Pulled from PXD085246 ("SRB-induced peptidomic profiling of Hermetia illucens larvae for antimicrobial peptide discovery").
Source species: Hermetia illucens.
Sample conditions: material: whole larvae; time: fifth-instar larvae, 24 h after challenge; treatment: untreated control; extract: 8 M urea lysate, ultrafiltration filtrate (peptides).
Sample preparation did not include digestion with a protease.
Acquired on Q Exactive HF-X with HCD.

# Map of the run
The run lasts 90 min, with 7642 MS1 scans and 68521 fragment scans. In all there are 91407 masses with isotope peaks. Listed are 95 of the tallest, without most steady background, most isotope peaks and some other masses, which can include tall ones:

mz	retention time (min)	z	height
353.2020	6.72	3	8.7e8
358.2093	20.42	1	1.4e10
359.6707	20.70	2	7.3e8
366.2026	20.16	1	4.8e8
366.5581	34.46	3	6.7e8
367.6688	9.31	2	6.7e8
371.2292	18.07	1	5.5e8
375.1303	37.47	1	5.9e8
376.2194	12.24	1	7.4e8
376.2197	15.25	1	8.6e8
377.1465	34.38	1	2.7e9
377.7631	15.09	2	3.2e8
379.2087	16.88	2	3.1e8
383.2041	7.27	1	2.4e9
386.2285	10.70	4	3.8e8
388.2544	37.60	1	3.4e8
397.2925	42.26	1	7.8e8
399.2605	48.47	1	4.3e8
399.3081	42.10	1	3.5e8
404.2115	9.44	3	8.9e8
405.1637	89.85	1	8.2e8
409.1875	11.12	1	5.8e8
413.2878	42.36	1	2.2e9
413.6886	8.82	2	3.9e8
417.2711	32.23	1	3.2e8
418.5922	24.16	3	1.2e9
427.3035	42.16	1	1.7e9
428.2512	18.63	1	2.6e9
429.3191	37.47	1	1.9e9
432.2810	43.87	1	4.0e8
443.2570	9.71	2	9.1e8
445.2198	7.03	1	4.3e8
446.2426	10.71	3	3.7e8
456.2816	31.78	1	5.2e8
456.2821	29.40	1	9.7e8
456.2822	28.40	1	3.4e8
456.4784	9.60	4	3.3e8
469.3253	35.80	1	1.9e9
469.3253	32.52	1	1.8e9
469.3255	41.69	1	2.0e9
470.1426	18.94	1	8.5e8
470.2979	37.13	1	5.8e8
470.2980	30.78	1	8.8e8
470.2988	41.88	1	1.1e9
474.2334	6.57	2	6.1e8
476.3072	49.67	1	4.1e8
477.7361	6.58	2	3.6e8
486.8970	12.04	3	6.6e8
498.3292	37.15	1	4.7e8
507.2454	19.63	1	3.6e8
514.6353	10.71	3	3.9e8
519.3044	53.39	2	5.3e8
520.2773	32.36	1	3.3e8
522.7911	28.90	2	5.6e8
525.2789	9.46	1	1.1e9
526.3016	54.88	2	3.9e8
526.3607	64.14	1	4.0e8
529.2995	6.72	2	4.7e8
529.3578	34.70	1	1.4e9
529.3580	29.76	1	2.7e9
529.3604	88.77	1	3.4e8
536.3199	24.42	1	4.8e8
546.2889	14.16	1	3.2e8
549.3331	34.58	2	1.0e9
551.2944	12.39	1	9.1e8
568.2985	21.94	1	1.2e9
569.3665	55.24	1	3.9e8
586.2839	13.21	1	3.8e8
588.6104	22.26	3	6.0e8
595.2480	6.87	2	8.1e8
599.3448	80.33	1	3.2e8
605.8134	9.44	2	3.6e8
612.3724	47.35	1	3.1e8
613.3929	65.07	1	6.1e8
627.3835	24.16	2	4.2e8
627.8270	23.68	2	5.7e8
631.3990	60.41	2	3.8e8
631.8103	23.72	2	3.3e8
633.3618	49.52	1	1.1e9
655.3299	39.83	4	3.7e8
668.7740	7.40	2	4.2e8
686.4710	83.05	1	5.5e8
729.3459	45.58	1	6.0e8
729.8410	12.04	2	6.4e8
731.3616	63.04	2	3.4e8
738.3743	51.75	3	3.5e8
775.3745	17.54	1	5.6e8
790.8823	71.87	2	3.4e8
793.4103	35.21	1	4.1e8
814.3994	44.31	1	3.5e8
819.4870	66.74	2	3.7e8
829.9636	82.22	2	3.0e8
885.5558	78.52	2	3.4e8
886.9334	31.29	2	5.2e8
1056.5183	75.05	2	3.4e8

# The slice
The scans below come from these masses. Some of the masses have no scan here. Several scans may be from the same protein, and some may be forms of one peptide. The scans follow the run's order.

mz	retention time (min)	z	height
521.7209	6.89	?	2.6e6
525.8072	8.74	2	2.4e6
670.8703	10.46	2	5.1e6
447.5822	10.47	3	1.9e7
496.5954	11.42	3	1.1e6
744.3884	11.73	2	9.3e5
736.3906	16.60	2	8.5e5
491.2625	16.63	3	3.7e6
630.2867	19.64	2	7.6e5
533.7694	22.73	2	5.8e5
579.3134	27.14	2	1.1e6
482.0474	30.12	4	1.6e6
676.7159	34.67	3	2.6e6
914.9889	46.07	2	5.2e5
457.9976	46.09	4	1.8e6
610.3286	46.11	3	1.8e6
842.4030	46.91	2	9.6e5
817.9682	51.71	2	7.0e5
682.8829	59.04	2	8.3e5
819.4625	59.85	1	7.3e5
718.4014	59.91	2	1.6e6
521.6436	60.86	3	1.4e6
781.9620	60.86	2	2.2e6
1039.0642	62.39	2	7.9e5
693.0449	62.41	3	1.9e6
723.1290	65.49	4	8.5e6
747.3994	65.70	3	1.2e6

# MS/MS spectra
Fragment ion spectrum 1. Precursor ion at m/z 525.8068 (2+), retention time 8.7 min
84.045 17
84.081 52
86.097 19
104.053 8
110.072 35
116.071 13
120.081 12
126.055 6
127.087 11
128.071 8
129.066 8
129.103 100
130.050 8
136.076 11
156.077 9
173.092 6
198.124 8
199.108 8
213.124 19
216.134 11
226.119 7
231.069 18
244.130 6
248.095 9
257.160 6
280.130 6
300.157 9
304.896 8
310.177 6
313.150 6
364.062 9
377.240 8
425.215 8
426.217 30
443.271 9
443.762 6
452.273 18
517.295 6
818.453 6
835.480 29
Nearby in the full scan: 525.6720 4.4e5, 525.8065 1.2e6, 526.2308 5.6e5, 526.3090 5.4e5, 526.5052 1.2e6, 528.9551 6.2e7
Interpretation: SKSARKINF
How sure: low
Competing matches: nothing close
Protein: Hemocytin (HERILL_LOCUS4823, A0A7R8UJC1), if the peptide is right
Fragment assignments:
84.045 17 ?
84.081 52 imm(K-NH3)
86.097 19 imm(L/I)
104.053 8 ?
110.072 35 ?
116.071 13 ?
120.081 12 imm(F)
126.055 6 ?
127.087 11 ?
128.071 8 ?
129.066 8 ?
129.103 100 ?
130.050 8 ?
136.076 11 ?
156.077 9 ?
173.092 6 ?
198.124 8 b2-H2O
199.108 8 b2-NH3
213.124 19 ?
216.134 11 b2
226.119 7 ?
231.069 18 ?
244.130 6 ?
248.095 9 ?
257.160 6 ?
280.130 6 y2
300.157 9 ?
304.896 8 ?
310.177 6 ?
313.150 6 ?
364.062 9 ?
377.240 8 b7-H2O^2
425.215 8 ?
426.217 30 ?
443.271 9 b8^2
443.762 6 ?
452.273 18 ?
517.295 6 p-NH3^2
818.453 6 y7-NH3
835.480 29 y7

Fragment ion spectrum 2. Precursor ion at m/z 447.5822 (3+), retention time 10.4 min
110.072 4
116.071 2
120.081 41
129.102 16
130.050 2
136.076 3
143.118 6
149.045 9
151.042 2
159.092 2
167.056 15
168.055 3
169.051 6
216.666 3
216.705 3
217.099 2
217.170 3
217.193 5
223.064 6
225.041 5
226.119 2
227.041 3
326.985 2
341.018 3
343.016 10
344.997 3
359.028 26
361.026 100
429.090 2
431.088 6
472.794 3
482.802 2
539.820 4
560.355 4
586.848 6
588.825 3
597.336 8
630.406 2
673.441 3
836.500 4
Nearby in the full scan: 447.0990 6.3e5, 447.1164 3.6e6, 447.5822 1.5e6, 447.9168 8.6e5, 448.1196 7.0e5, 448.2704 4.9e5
Interpretation: FDNKYLKRKE
How sure: high
Competing matches: nothing close
Protein: Uncharacterized protein (HERILL_LOCUS9926, A0A7R8UUD1)
Fragment assignments:
110.072 4 ?
116.071 2 ?
120.081 41 imm(F)
129.102 16 ?
130.050 2 y1-H2O
136.076 3 imm(Y)
143.118 6 ?
149.045 9 ?
151.042 2 ?
159.092 2 ?
167.056 15 ?
168.055 3 ?
169.051 6 ?
216.666 3 ?
216.705 3 ?
217.099 2 ?
217.170 3 ?
217.193 5 ?
223.064 6 ?
225.041 5 ?
226.119 2 ?
227.041 3 ?
326.985 2 ?
341.018 3 ?
343.016 10 ?
344.997 3 ?
359.028 26 ?
361.026 100 ?
429.090 2 ?
431.088 6 ?
472.794 3 ?
482.802 2 y7^2
539.820 4 y8^2
560.355 4 y4
586.848 6 ?
588.825 3 b9-NH3^2
597.336 8 b9^2
630.406 2 ?
673.441 3 y5
836.500 4 y6

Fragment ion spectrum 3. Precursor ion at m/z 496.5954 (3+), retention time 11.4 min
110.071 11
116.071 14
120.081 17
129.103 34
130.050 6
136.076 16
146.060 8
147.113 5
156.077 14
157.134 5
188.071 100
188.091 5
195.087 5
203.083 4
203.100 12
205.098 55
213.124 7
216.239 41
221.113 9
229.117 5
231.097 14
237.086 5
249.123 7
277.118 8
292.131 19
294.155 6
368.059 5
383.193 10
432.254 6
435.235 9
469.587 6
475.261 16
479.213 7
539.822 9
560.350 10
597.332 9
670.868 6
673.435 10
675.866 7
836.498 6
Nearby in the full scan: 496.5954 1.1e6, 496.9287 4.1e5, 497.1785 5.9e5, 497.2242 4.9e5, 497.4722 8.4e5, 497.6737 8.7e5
Compared with scan 2, this peptide measures about 147.04 Da heavier. Recurring here: scan 2's y4, y5, y6 and y8^2. Shifted by that mass, divided by the ion's charge: scan 2's b9^2 to 670.868 (b10^2 here).
Interpretation: M(ox)FDNKYLKRKE
How sure: high
Competing matches: nothing close
Protein: Uncharacterized protein (HERILL_LOCUS9926, A0A7R8UUD1)
Fragment assignments:
110.071 11 ?
116.071 14 ?
120.081 17 imm(F)
129.103 34 ?
130.050 6 y1-H2O
136.076 16 imm(Y)
146.060 8 ?
147.113 5 ?
156.077 14 ?
157.134 5 ?
188.071 100 ?
188.091 5 ?
195.087 5 ?
203.083 4 ?
203.100 12 ?
205.098 55 ?
213.124 7 ?
216.239 41 ?
221.113 9 ?
229.117 5 ?
231.097 14 ?
237.086 5 ?
249.123 7 ?
277.118 8 ?
292.131 19 ?
294.155 6 ?
368.059 5 ?
383.193 10 ?
432.254 6 y3
435.235 9 ?
469.587 6 ?
475.261 16 p-CH4SO^3
479.213 7 ?
539.822 9 y8^2
560.350 10 y4
597.332 9 y9^2
670.868 6 b10^2
673.435 10 y5
675.866 7 ?
836.498 6 y6

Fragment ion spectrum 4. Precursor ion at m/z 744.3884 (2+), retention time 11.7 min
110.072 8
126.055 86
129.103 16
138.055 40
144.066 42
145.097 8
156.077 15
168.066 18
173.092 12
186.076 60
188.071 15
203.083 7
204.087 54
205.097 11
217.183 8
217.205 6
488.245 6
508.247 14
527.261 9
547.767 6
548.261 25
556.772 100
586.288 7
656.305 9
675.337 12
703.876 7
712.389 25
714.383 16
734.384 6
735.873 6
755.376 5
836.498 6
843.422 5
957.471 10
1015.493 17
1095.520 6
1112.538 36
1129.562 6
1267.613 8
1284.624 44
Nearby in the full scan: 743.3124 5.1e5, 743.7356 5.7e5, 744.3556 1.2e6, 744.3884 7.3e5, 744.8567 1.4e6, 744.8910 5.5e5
Interpretation: M(ox)FDNKYLKRKE
How sure: low
Competing matches: nothing close
Protein: Uncharacterized protein (HERILL_LOCUS9926, A0A7R8UUD1), if the peptide is right
Fragment assignments:
110.072 8 ?
126.055 86 ?
129.103 16 ?
138.055 40 ?
144.066 42 ?
145.097 8 ?
156.077 15 ?
168.066 18 ?
173.092 12 ?
186.076 60 ?
188.071 15 ?
203.083 7 ?
204.087 54 ?
205.097 11 ?
217.183 8 ?
217.205 6 ?
488.245 6 ?
508.247 14 ?
527.261 9 ?
547.767 6 ?
548.261 25 ?
556.772 100 ?
586.288 7 ?
656.305 9 ?
675.337 12 ?
703.876 7 ?
712.389 25 p-CH4SO^2
714.383 16 ?
734.384 6 ?
735.873 6 p-NH3^2
755.376 5 ?
836.498 6 y6
843.422 5 ?
957.471 10 ?
1015.493 17 ?
1095.520 6 ?
1112.538 36 ?
1129.562 6 ?
1267.613 8 ?
1284.624 44 ?

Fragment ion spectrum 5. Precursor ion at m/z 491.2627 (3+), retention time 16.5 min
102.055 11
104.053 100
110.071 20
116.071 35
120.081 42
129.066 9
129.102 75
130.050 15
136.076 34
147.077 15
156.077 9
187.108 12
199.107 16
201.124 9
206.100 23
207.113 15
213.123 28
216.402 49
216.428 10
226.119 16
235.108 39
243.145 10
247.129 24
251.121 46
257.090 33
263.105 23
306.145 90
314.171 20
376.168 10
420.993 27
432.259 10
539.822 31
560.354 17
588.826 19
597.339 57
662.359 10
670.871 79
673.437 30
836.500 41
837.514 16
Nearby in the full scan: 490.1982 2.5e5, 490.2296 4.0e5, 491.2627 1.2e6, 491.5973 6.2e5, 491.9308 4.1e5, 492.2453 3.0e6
Relative to scan 3, the neutral mass is about 16.00 Da lighter. Recurring here: scan 3's y3, y4, y5, y6, y8^2 and y9^2.
Interpretation: MFDNKYLKRKE
How sure: high
Competing matches: nothing close
Protein: Uncharacterized protein (HERILL_LOCUS9926, A0A7R8UUD1)
Fragment assignments:
102.055 11 imm(E)
104.053 100 imm(M)
110.071 20 ?
116.071 35 ?
120.081 42 imm(F)
129.066 9 ?
129.102 75 ?
130.050 15 y1-H2O
136.076 34 imm(Y)
147.077 15 ?
156.077 9 ?
187.108 12 ?
199.107 16 ?
201.124 9 ?
206.100 23 ?
207.113 15 ?
213.123 28 ?
216.402 49 ?
216.428 10 ?
226.119 16 ?
235.108 39 internal-FD-CO
243.145 10 internal-NK
247.129 24 ?
251.121 46 a2
257.090 33 ?
263.105 23 internal-FD
306.145 90 ?
314.171 20 ?
376.168 10 ?
420.993 27 ?
432.259 10 y3
539.822 31 y8^2
560.354 17 y4
588.826 19 y9-NH3^2
597.339 57 y9^2
662.359 10 y10-NH3^2
670.871 79 y10^2
673.437 30 y5
836.500 41 y6
837.514 16 ?

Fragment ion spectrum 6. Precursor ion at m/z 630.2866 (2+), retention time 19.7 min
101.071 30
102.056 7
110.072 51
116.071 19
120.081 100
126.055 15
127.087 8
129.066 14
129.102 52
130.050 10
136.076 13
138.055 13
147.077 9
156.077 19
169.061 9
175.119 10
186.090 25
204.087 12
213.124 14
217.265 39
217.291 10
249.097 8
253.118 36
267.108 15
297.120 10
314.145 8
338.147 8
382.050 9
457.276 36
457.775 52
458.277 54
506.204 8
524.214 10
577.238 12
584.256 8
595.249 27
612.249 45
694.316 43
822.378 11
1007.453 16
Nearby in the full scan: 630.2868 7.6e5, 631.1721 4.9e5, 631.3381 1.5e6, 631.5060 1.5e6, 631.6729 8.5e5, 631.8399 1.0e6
Interpretation: EHAGEAVQGQFS
How sure: high
Competing matches: nothing close
Protein: Uncharacterized protein (HERILL_LOCUS120, A0A7R8U9M4)
Fragment assignments:
101.071 30 imm(Q)
102.056 7 a1
110.072 51 imm(H)
116.071 19 ?
120.081 100 imm(F)
126.055 15 ?
127.087 8 ?
129.066 14 ?
129.102 52 ?
130.050 10 ?
136.076 13 ?
138.055 13 ?
147.077 9 ?
156.077 19 ?
169.061 9 ?
175.119 10 ?
186.090 25 ?
204.087 12 ?
213.124 14 ?
217.265 39 ?
217.291 10 ?
249.097 8 b2-H2O
253.118 36 y2
267.108 15 b2
297.120 10 ?
314.145 8 internal-QGQ
338.147 8 b3
382.050 9 ?
457.276 36 ?
457.775 52 ?
458.277 54 ?
506.204 8 b5-H2O
524.214 10 b5
577.238 12 b6-H2O
584.256 8 ?
595.249 27 b6
612.249 45 ?
694.316 43 b7
822.378 11 b8
1007.453 16 b10

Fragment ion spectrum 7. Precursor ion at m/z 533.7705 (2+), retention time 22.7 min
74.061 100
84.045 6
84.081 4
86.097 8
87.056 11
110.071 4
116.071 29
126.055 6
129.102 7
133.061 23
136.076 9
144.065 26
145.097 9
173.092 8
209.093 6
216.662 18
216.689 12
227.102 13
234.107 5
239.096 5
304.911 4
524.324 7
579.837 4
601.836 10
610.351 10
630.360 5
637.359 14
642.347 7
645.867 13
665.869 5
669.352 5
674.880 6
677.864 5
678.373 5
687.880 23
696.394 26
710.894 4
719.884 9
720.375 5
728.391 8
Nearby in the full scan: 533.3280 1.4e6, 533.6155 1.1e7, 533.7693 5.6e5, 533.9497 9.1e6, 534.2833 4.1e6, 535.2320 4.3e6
Interpretation: no reliable match

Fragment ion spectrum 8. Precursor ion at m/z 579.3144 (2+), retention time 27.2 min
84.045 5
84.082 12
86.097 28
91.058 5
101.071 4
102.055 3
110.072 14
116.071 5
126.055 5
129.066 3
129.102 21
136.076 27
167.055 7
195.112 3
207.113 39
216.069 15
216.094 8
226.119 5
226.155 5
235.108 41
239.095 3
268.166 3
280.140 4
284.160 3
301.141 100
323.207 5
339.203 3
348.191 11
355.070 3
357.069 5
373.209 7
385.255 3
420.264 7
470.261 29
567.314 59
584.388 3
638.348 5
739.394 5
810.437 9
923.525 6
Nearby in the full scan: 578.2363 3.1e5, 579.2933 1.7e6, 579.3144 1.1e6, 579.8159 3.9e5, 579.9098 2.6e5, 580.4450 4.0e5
Interpretation: AYLATAPPPKE
How sure: high
Competing matches: nothing close
Protein: Uncharacterized protein (HERILL_LOCUS120, A0A7R8U9M4)
Fragment assignments:
84.045 5 imm(E-H2O)
84.082 12 imm(K-NH3)
86.097 28 imm(L/I)
91.058 5 ?
101.071 4 ?
102.055 3 imm(E)
110.072 14 ?
116.071 5 ?
126.055 5 ?
129.066 3 ?
129.102 21 ?
136.076 27 imm(Y)
167.055 7 ?
195.112 3 internal-PP
207.113 39 a2
216.069 15 ?
216.094 8 ?
226.119 5 ?
226.155 5 internal-PK
235.108 41 b2
239.095 3 ?
268.166 3 ?
280.140 4 ?
284.160 3 y5^2
301.141 100 ?
323.207 5 internal-PPK
339.203 3 ?
348.191 11 b3
355.070 3 ?
357.069 5 ?
373.209 7 y3
385.255 3 ?
420.264 7 internal-PPPK
470.261 29 y4
567.314 59 y5
584.388 3 ?
638.348 5 y6
739.394 5 y7
810.437 9 y8
923.525 6 y9

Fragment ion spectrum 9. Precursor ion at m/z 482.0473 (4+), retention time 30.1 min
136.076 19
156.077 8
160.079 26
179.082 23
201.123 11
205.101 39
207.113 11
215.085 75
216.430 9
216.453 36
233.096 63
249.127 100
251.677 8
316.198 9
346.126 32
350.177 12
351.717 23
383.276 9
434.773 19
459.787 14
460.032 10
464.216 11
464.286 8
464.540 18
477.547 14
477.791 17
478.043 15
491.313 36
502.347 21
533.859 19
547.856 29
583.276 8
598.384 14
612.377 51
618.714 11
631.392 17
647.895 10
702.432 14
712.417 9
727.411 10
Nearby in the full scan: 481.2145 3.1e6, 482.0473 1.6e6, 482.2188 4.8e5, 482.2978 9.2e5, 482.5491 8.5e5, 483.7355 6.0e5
Interpretation: RLIISRELIEAEKRKA
How sure: fairly high
Competing matches: nothing close
Protein: Medium-chain specific acyl-CoA dehydrogenase, mitochondrial (HERILL_LOCUS11049, A0A7R8UWJ1)
Fragment assignments:
136.076 19 ?
156.077 8 ?
160.079 26 ?
179.082 23 ?
201.123 11 y2-NH3
205.101 39 ?
207.113 11 ?
215.085 75 ?
216.430 9 ?
216.453 36 ?
233.096 63 ?
249.127 100 ?
251.677 8 y4^2
316.198 9 y5^2
346.126 32 ?
350.177 12 ?
351.717 23 y6^2
383.276 9 b3
434.773 19 b7^2
459.787 14 ?
460.032 10 ?
464.216 11 ?
464.286 8 ?
464.540 18 ?
477.547 14 p-H2O^4
477.791 17 p-NH3^4
478.043 15 p-NH3^4 M+1
491.313 36 b8^2
502.347 21 y4
533.859 19 ?
547.856 29 b9^2
583.276 8 ?
598.384 14 ?
612.377 51 b10^2
618.714 11 ?
631.392 17 y5
647.895 10 b11^2
702.432 14 y6
712.417 9 b12^2
727.411 10 ?

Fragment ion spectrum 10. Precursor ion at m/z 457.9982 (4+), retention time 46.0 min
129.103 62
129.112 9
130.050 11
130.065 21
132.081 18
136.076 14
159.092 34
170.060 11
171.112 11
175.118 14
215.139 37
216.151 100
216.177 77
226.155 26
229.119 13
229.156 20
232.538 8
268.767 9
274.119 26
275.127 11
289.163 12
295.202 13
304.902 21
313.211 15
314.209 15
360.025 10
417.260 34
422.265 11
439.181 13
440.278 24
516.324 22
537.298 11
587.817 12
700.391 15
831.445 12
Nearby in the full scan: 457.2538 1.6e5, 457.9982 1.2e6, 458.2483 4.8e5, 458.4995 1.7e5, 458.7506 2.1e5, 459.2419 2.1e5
Interpretation: DWKPKTLEEWVKNR
How sure: high
Competing matches: nothing close
Protein: Uncharacterized protein (HERILL_LOCUS9926, A0A7R8UUD1)
Fragment assignments:
129.103 62 ?
129.112 9 ?
130.050 11 ?
130.065 21 ?
132.081 18 ?
136.076 14 ?
159.092 34 imm(W)
170.060 11 ?
171.112 11 ?
175.118 14 y1
215.139 37 ?
216.151 100 ?
216.177 77 ?
226.155 26 ?
229.119 13 ?
229.156 20 ?
232.538 8 ?
268.767 9 ?
274.119 26 a2
275.127 11 ?
289.163 12 y2
295.202 13 ?
304.902 21 ?
313.211 15 ?
314.209 15 ?
360.025 10 ?
417.260 34 y3
422.265 11 ?
439.181 13 ?
440.278 24 ?
516.324 22 y4
537.298 11 y8^2
587.817 12 y9^2
700.391 15 y11^2
831.445 12 y6

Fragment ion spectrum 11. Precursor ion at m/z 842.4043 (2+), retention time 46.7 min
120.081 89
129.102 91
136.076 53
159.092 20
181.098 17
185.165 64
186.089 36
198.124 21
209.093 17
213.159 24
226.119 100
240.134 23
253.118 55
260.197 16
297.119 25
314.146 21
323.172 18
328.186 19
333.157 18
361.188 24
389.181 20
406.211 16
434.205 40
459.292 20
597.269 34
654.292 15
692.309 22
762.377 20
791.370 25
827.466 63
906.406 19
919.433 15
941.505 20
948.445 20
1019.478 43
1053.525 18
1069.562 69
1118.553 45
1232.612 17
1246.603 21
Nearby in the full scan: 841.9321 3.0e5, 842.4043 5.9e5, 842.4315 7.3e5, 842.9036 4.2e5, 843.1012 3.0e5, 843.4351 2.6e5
Against scan 6, this peptide measures about 424.24 Da heavier. Shared peaks include scan 6's y2. Moved by the same mass: scan 6's b3 to 762.377 (b7 here), b5 to 948.445 (b9 here), b6 to 1019.478 (b10 here), b7 to 1118.553 (b11 here), b8 to 1246.603 (b12 here).
Interpretation: VIDPEHAGEAVQGQFS
How sure: high
Competing matches: nothing close
Protein: Uncharacterized protein (HERILL_LOCUS120, A0A7R8U9M4)
Fragment assignments:
120.081 89 imm(F)
129.102 91 ?
136.076 53 ?
159.092 20 ?
181.098 17 ?
185.165 64 a2
186.089 36 ?
198.124 21 ?
209.093 17 ?
213.159 24 b2
226.119 100 ?
240.134 23 ?
253.118 55 y2
260.197 16 ?
297.119 25 ?
314.146 21 internal-QGQ
323.172 18 ?
328.186 19 b3
333.157 18 internal-GQF
361.188 24 ?
389.181 20 ?
406.211 16 ?
434.205 40 ?
459.292 20 ?
597.269 34 ?
654.292 15 ?
692.309 22 ?
762.377 20 b7
791.370 25 ?
827.466 63 ?
906.406 19 ?
919.433 15 ?
941.505 20 ?
948.445 20 b9
1019.478 43 b10
1053.525 18 ?
1069.562 69 ?
1118.553 45 b11
1232.612 17 ?
1246.603 21 b12
Likely interfering peptide: QPPQYGANPEAAAQIK/2 at m/z 841.93, with b2 226.119, y2 260.197, b3 323.172, y4 459.292, y8 827.466, y9 941.505, y11 1069.562

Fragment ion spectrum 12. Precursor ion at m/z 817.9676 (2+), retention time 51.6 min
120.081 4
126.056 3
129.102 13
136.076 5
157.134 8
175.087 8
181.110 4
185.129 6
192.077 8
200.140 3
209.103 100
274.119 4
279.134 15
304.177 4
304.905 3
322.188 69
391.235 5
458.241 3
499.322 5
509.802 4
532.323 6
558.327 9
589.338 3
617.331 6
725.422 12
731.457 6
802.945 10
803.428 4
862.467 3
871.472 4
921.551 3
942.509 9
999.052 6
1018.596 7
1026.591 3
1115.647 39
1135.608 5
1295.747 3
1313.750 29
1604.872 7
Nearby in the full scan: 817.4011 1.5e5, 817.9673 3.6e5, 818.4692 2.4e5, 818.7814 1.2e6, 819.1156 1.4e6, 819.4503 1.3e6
Interpretation: AHIPTPPPVPEPIAKA
How sure: fairly high
Competing matches: nothing close
Protein: Uncharacterized protein (HERILL_LOCUS120, A0A7R8U9M4)
Fragment assignments:
120.081 4 ?
126.056 3 ?
129.102 13 ?
136.076 5 ?
157.134 8 internal-IA-CO
175.087 8 ?
181.110 4 a2
185.129 6 internal-IA
192.077 8 ?
200.140 3 y2-H2O
209.103 100 b2
274.119 4 ?
279.134 15 ?
304.177 4 b3-H2O
304.905 3 ?
322.188 69 b3
391.235 5 internal-PPPV
458.241 3 ?
499.322 5 y5
509.802 4 y10^2
532.323 6 ?
558.327 9 y11^2
589.338 3 internal-PTPPPV
617.331 6 internal-PPPVPE
725.422 12 y7
731.457 6 ?
802.945 10 ?
803.428 4 ?
862.467 3 ?
871.472 4 ?
921.551 3 y9
942.509 9 ?
999.052 6 ?
1018.596 7 y10
1026.591 3 ?
1115.647 39 y11
1135.608 5 ?
1295.747 3 y13-H2O
1313.750 29 y13
1604.872 7 ?

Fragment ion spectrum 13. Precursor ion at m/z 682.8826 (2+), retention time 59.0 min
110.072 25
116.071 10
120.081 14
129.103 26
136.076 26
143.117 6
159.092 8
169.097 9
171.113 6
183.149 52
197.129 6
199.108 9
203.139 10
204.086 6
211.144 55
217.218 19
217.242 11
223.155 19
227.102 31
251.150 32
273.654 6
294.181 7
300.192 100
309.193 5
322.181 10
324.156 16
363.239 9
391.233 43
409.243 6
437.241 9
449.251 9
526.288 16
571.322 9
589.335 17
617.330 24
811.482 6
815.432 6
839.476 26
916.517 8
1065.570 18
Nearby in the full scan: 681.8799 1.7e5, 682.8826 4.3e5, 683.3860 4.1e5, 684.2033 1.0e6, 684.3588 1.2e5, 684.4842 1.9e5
Interpretation: HIPTPPPVPEPIA
How sure: high
Competing matches: nothing close
Protein: Uncharacterized protein (HERILL_LOCUS120, A0A7R8U9M4)
Fragment assignments:
110.072 25 imm(H)
116.071 10 ?
120.081 14 ?
129.103 26 ?
136.076 26 ?
143.117 6 ?
159.092 8 ?
169.097 9 ?
171.113 6 ?
183.149 52 ?
197.129 6 ?
199.108 9 ?
203.139 10 y2
204.086 6 ?
211.144 55 ?
217.218 19 ?
217.242 11 ?
223.155 19 a2
227.102 31 ?
251.150 32 b2
273.654 6 ?
294.181 7 internal-PPV
300.192 100 y3
309.193 5 ?
322.181 10 b6^2
324.156 16 internal-PEP
363.239 9 ?
391.233 43 internal-PPPV
409.243 6 internal-IPTP
437.241 9 internal-PEPI
449.251 9 b4
526.288 16 y5
571.322 9 ?
589.335 17 internal-PTPPPV
617.330 24 internal-PPPVPE
811.482 6 a8
815.432 6 ?
839.476 26 b8
916.517 8 y9
1065.570 18 b10

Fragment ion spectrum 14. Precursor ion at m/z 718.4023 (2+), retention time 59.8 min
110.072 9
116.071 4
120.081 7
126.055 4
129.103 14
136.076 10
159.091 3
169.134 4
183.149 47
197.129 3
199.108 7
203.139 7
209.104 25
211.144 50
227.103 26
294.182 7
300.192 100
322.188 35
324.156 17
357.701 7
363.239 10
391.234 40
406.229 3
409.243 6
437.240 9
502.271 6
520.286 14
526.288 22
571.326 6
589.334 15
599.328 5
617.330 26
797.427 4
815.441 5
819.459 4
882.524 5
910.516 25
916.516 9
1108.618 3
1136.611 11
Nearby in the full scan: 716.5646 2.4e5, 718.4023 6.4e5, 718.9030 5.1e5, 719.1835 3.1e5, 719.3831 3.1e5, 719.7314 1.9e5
Against scan 13, the neutral mass is about 71.04 Da heavier. Shared peaks include that scan's y2, y3, y5 and y9. Moved by the same mass, divided by the ion's charge: that scan's b2 to 322.188 (b3 here), b4 to 520.286 (b5 here), b6^2 to 357.701 (b7^2 here), b8 to 910.516 (b9 here), b10 to 1136.611 (b11 here).
Interpretation: AHIPTPPPVPEPIA
How sure: high
Competing matches: nothing close
Protein: Uncharacterized protein (HERILL_LOCUS120, A0A7R8U9M4)
Fragment assignments:
110.072 9 imm(H)
116.071 4 ?
120.081 7 ?
126.055 4 ?
129.103 14 ?
136.076 10 ?
159.091 3 ?
169.134 4 internal-PV-CO
183.149 47 internal-IP-CO
197.129 3 internal-PV
199.108 7 internal-PT
203.139 7 y2
209.104 25 b2
211.144 50 internal-IP
227.103 26 internal-PE
294.182 7 internal-PPV
300.192 100 y3
322.188 35 b3
324.156 17 internal-PEP
357.701 7 b7^2
363.239 10 ?
391.234 40 internal-PPPV
406.229 3 b8^2
409.243 6 internal-IPTP
437.240 9 internal-PEPI
502.271 6 ?
520.286 14 b5
526.288 22 y5
571.326 6 ?
589.334 15 internal-PTPPPV
599.328 5 b6-H2O
617.330 26 internal-PPPVPE
797.427 4 ?
815.441 5 ?
819.459 4 y8
882.524 5 a9
910.516 25 b9
916.516 9 y9
1108.618 3 a11
1136.611 11 b11

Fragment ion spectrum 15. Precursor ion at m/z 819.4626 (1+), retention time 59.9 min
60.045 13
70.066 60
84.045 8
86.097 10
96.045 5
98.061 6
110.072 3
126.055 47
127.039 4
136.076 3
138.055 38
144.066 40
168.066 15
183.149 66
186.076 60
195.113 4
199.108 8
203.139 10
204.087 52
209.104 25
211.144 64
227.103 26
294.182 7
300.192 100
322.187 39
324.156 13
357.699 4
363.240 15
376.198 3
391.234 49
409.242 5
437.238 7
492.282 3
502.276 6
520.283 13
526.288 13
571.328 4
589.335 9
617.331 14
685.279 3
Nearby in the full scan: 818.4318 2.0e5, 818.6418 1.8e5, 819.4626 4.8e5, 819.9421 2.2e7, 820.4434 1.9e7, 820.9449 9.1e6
Compared with scan 13, the neutral mass is about 545.30 Da lighter. Recurring here: scan 13's y2, y3 and y5. Moved by the same mass: that scan's b8 to 294.182 (b3 here).
Interpretation: PPVPEPIA
How sure: high
Competing matches: nothing close
Protein: Uncharacterized protein (HERILL_LOCUS120, A0A7R8U9M4)
Fragment assignments:
60.045 13 ?
70.066 60 imm(P)
84.045 8 imm(E-H2O)
86.097 10 imm(L/I)
96.045 5 ?
98.061 6 ?
110.072 3 ?
126.055 47 ?
127.039 4 ?
136.076 3 ?
138.055 38 ?
144.066 40 ?
168.066 15 ?
183.149 66 ?
186.076 60 ?
195.113 4 b2
199.108 8 ?
203.139 10 y2
204.087 52 ?
209.104 25 ?
211.144 64 ?
227.103 26 ?
294.182 7 b3
300.192 100 y3
322.187 39 ?
324.156 13 internal-PEP
357.699 4 ?
363.240 15 a4
376.198 3 ?
391.234 49 b4
409.242 5 ?
437.238 7 internal-PEPI
492.282 3 ?
502.276 6 ?
520.283 13 ?
526.288 13 y5
571.328 4 ?
589.335 9 a6
617.331 14 b6
685.279 3 ?

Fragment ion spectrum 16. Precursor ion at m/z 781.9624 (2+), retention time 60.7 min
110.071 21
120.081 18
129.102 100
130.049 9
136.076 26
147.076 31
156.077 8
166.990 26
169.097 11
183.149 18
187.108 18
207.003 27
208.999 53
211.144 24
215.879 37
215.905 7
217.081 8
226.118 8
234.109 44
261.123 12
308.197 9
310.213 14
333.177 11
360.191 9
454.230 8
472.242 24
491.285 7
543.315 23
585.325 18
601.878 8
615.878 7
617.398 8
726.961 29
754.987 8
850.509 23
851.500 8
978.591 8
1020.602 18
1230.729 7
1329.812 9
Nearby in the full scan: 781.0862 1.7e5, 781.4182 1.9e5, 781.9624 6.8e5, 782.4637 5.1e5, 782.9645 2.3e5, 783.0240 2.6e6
Interpretation: DVKEIKPPIPIVSQ
How sure: high
Competing matches: nothing close
Protein: Uncharacterized protein (HERILL_LOCUS120, A0A7R8U9M4)
Fragment assignments:
110.071 21 ?
120.081 18 ?
129.102 100 ?
130.049 9 y1-NH3
136.076 26 ?
147.076 31 y1
156.077 8 ?
166.990 26 ?
169.097 11 ?
183.149 18 ?
187.108 18 a2
207.003 27 ?
208.999 53 ?
211.144 24 ?
215.879 37 ?
215.905 7 ?
217.081 8 y2-NH3
226.118 8 ?
234.109 44 y2
261.123 12 ?
308.197 9 internal-PPI
310.213 14 internal-PIV
333.177 11 y3
360.191 9 ?
454.230 8 b4-H2O
472.242 24 b4
491.285 7 ?
543.315 23 y5
585.325 18 b5
601.878 8 ?
615.878 7 b11^2
617.398 8 ?
726.961 29 ?
754.987 8 ?
850.509 23 y8
851.500 8 ?
978.591 8 y9
1020.602 18 b9
1230.729 7 b11
1329.812 9 b12

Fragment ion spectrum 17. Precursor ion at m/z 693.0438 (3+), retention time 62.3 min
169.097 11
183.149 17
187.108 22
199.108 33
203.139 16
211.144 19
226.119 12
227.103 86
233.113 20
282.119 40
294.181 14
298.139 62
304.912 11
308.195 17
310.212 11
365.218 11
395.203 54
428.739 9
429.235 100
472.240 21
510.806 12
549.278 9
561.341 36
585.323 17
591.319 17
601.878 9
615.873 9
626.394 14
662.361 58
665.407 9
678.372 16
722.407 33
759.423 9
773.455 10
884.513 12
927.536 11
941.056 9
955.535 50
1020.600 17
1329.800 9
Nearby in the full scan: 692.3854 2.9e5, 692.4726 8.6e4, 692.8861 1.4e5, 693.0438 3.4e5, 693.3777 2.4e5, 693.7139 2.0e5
Compared with scan 16, the neutral mass is about 514.20 Da heavier. The peaks in common include scan 16's b4, b5, b9, b11^2 and b12.
Interpretation: DVKEIKPPIPIVSQEGNVD
How sure: fairly high
Competing matches: nothing close
Protein: Uncharacterized protein (HERILL_LOCUS120, A0A7R8U9M4)
Fragment assignments:
169.097 11 ?
183.149 17 ?
187.108 22 a2
199.108 33 ?
203.139 16 ?
211.144 19 ?
226.119 12 ?
227.103 86 ?
233.113 20 y2
282.119 40 ?
294.181 14 ?
298.139 62 ?
304.912 11 ?
308.195 17 ?
310.212 11 ?
365.218 11 ?
395.203 54 ?
428.739 9 ?
429.235 100 ?
472.240 21 b4
510.806 12 b9^2
549.278 9 ?
561.341 36 ?
585.323 17 b5
591.319 17 ?
601.878 9 ?
615.873 9 b11^2
626.394 14 ?
662.361 58 ?
665.407 9 b12^2
678.372 16 ?
722.407 33 ?
759.423 9 ?
773.455 10 ?
884.513 12 ?
927.536 11 ?
941.056 9 ?
955.535 50 ?
1020.600 17 b9
1329.800 9 b12

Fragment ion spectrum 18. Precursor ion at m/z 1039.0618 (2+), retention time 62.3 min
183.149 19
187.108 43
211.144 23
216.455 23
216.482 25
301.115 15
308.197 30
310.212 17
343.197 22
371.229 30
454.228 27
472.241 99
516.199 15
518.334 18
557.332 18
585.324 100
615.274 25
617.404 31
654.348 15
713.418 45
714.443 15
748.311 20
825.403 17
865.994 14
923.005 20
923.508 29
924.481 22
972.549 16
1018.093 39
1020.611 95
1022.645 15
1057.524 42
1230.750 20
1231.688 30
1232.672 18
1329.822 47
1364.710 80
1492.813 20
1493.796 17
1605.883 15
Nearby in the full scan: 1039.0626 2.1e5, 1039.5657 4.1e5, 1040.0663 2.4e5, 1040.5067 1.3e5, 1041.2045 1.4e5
Same neutral mass as scan 17, in a different charge state and at about the same time. Recurring here: scan 17's b4, b5, b9 and b12.
Interpretation: DVKEIKPPIPIVSQEGNVD
How sure: high
Competing matches: nothing close
Protein: Uncharacterized protein (HERILL_LOCUS120, A0A7R8U9M4)
Fragment assignments:
183.149 19 internal-PI-CO
187.108 43 a2
211.144 23 internal-PI
216.455 23 ?
216.482 25 ?
301.115 15 internal-EGN
308.197 30 internal-PPI
310.212 17 internal-PIV
343.197 22 b3
371.229 30 internal-KEI
454.228 27 b4-H2O
472.241 99 b4
516.199 15 y5-NH3
518.334 18 internal-PPIPI
557.332 18 a5
585.324 100 b5
615.274 25 ?
617.404 31 internal-PPIPIV
654.348 15 internal-PIVSQE
713.418 45 b6
714.443 15 ?
748.311 20 y7
825.403 17 ?
865.994 14 b16^2
923.005 20 b17^2
923.508 29 y17-NH3^2
924.481 22 ?
972.549 16 b18^2
1018.093 39 ?
1020.611 95 b9
1022.645 15 ?
1057.524 42 y10
1230.750 20 b11
1231.688 30 ?
1232.672 18 ?
1329.822 47 b12
1364.710 80 y13
1492.813 20 y14
1493.796 17 ?
1605.883 15 y15

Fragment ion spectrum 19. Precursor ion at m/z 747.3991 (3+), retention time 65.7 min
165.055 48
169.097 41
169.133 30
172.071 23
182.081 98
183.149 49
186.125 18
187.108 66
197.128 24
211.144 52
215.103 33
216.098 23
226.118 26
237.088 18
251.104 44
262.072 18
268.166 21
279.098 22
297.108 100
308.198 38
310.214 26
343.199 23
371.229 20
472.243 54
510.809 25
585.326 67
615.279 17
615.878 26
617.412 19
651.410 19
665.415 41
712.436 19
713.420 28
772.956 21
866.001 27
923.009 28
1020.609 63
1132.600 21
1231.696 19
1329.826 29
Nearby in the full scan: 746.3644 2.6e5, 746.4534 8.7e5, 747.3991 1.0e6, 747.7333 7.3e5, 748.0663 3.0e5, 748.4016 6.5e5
Relative to scan 17, this peptide measures about 163.07 Da heavier. Shared peaks include scan 17's b4, b5, b9, b9^2, b11^2, b12 and b12^2.
Interpretation: DVKEIKPPIPIVSQEGNVDY
How sure: high
Competing matches: nothing close
Protein: Uncharacterized protein (HERILL_LOCUS120, A0A7R8U9M4)
Fragment assignments:
165.055 48 ?
169.097 41 ?
169.133 30 ?
172.071 23 internal-GN
182.081 98 y1
183.149 49 internal-PI-CO
186.125 18 ?
187.108 66 a2
197.128 24 ?
211.144 52 internal-PI
215.103 33 b2
216.098 23 internal-SQ
226.118 26 ?
237.088 18 ?
251.104 44 ?
262.072 18 ?
268.166 21 ?
279.098 22 y2-H2O
297.108 100 y2
308.198 38 internal-PPI
310.214 26 internal-PIV
343.199 23 b3
371.229 20 internal-KEI
472.243 54 b4
510.809 25 b9^2
585.326 67 b5
615.279 17 ?
615.878 26 b11^2
617.412 19 ?
651.410 19 ?
665.415 41 b12^2
712.436 19 ?
713.420 28 b6
772.956 21 b14^2
866.001 27 b16^2
923.009 28 b17^2
1020.609 63 b9
1132.600 21 ?
1231.696 19 ?
1329.826 29 b12

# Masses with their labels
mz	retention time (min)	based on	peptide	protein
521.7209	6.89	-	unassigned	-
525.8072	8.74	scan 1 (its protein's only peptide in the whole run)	SKSARKINF (uncertain)	Hemocytin (A0A7R8UJC1), if the peptide is right (rests on one peptide)
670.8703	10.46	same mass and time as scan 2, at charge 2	FDNKYLKRKE	Uncharacterized protein (A0A7R8UUD1)
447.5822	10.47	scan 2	FDNKYLKRKE	Uncharacterized protein (A0A7R8UUD1)
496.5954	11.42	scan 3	M(ox)FDNKYLKRKE	Uncharacterized protein (A0A7R8UUD1)
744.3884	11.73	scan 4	M(ox)FDNKYLKRKE (uncertain)	Uncharacterized protein (A0A7R8UUD1), if the peptide is right
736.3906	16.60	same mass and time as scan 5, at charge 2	MFDNKYLKRKE	Uncharacterized protein (A0A7R8UUD1)
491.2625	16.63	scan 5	MFDNKYLKRKE	Uncharacterized protein (A0A7R8UUD1)
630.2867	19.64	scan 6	EHAGEAVQGQFS	Uncharacterized protein (A0A7R8U9M4)
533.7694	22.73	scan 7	unassigned	-
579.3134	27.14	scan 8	AYLATAPPPKE	Uncharacterized protein (A0A7R8U9M4)
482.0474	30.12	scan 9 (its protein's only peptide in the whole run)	RLIISRELIEAEKRKA	Medium-chain specific acyl-CoA dehydrogenase, mitochondrial (A0A7R8UWJ1) (rests on one peptide)
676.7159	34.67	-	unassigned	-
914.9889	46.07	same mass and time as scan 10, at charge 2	DWKPKTLEEWVKNR	Uncharacterized protein (A0A7R8UUD1)
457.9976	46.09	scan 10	DWKPKTLEEWVKNR	Uncharacterized protein (A0A7R8UUD1)
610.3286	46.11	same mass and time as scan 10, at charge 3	DWKPKTLEEWVKNR	Uncharacterized protein (A0A7R8UUD1)
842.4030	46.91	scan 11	VIDPEHAGEAVQGQFS	Uncharacterized protein (A0A7R8U9M4)
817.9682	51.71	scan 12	AHIPTPPPVPEPIAKA	Uncharacterized protein (A0A7R8U9M4)
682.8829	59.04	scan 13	HIPTPPPVPEPIA	Uncharacterized protein (A0A7R8U9M4)
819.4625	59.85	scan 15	PPVPEPIA	Uncharacterized protein (A0A7R8U9M4)
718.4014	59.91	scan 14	AHIPTPPPVPEPIA	Uncharacterized protein (A0A7R8U9M4)
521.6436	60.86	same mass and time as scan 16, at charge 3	DVKEIKPPIPIVSQ	Uncharacterized protein (A0A7R8U9M4)
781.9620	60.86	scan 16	DVKEIKPPIPIVSQ	Uncharacterized protein (A0A7R8U9M4)
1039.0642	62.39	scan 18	DVKEIKPPIPIVSQEGNVD	Uncharacterized protein (A0A7R8U9M4)
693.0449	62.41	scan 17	DVKEIKPPIPIVSQEGNVD	Uncharacterized protein (A0A7R8U9M4)
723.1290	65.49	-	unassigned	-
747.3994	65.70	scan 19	DVKEIKPPIPIVSQEGNVDY	Uncharacterized protein (A0A7R8U9M4)

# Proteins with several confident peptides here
- Scans 2, 3, 5 and 10: 3 peptides of Uncharacterized protein (HERILL_LOCUS9926, A0A7R8UUD1). These scans cover residues 17-30 and 121-131 of its 131 residues. Scan 4 may belong here too.
- Scans 6, 8, 11, 12, 13, 14, 15, 16, 17, 18 and 19: 10 peptides of Uncharacterized protein (HERILL_LOCUS120, A0A7R8U9M4). These scans cover residues 18-37, 61-76, 101-116 and 118-128 of its 128 residues.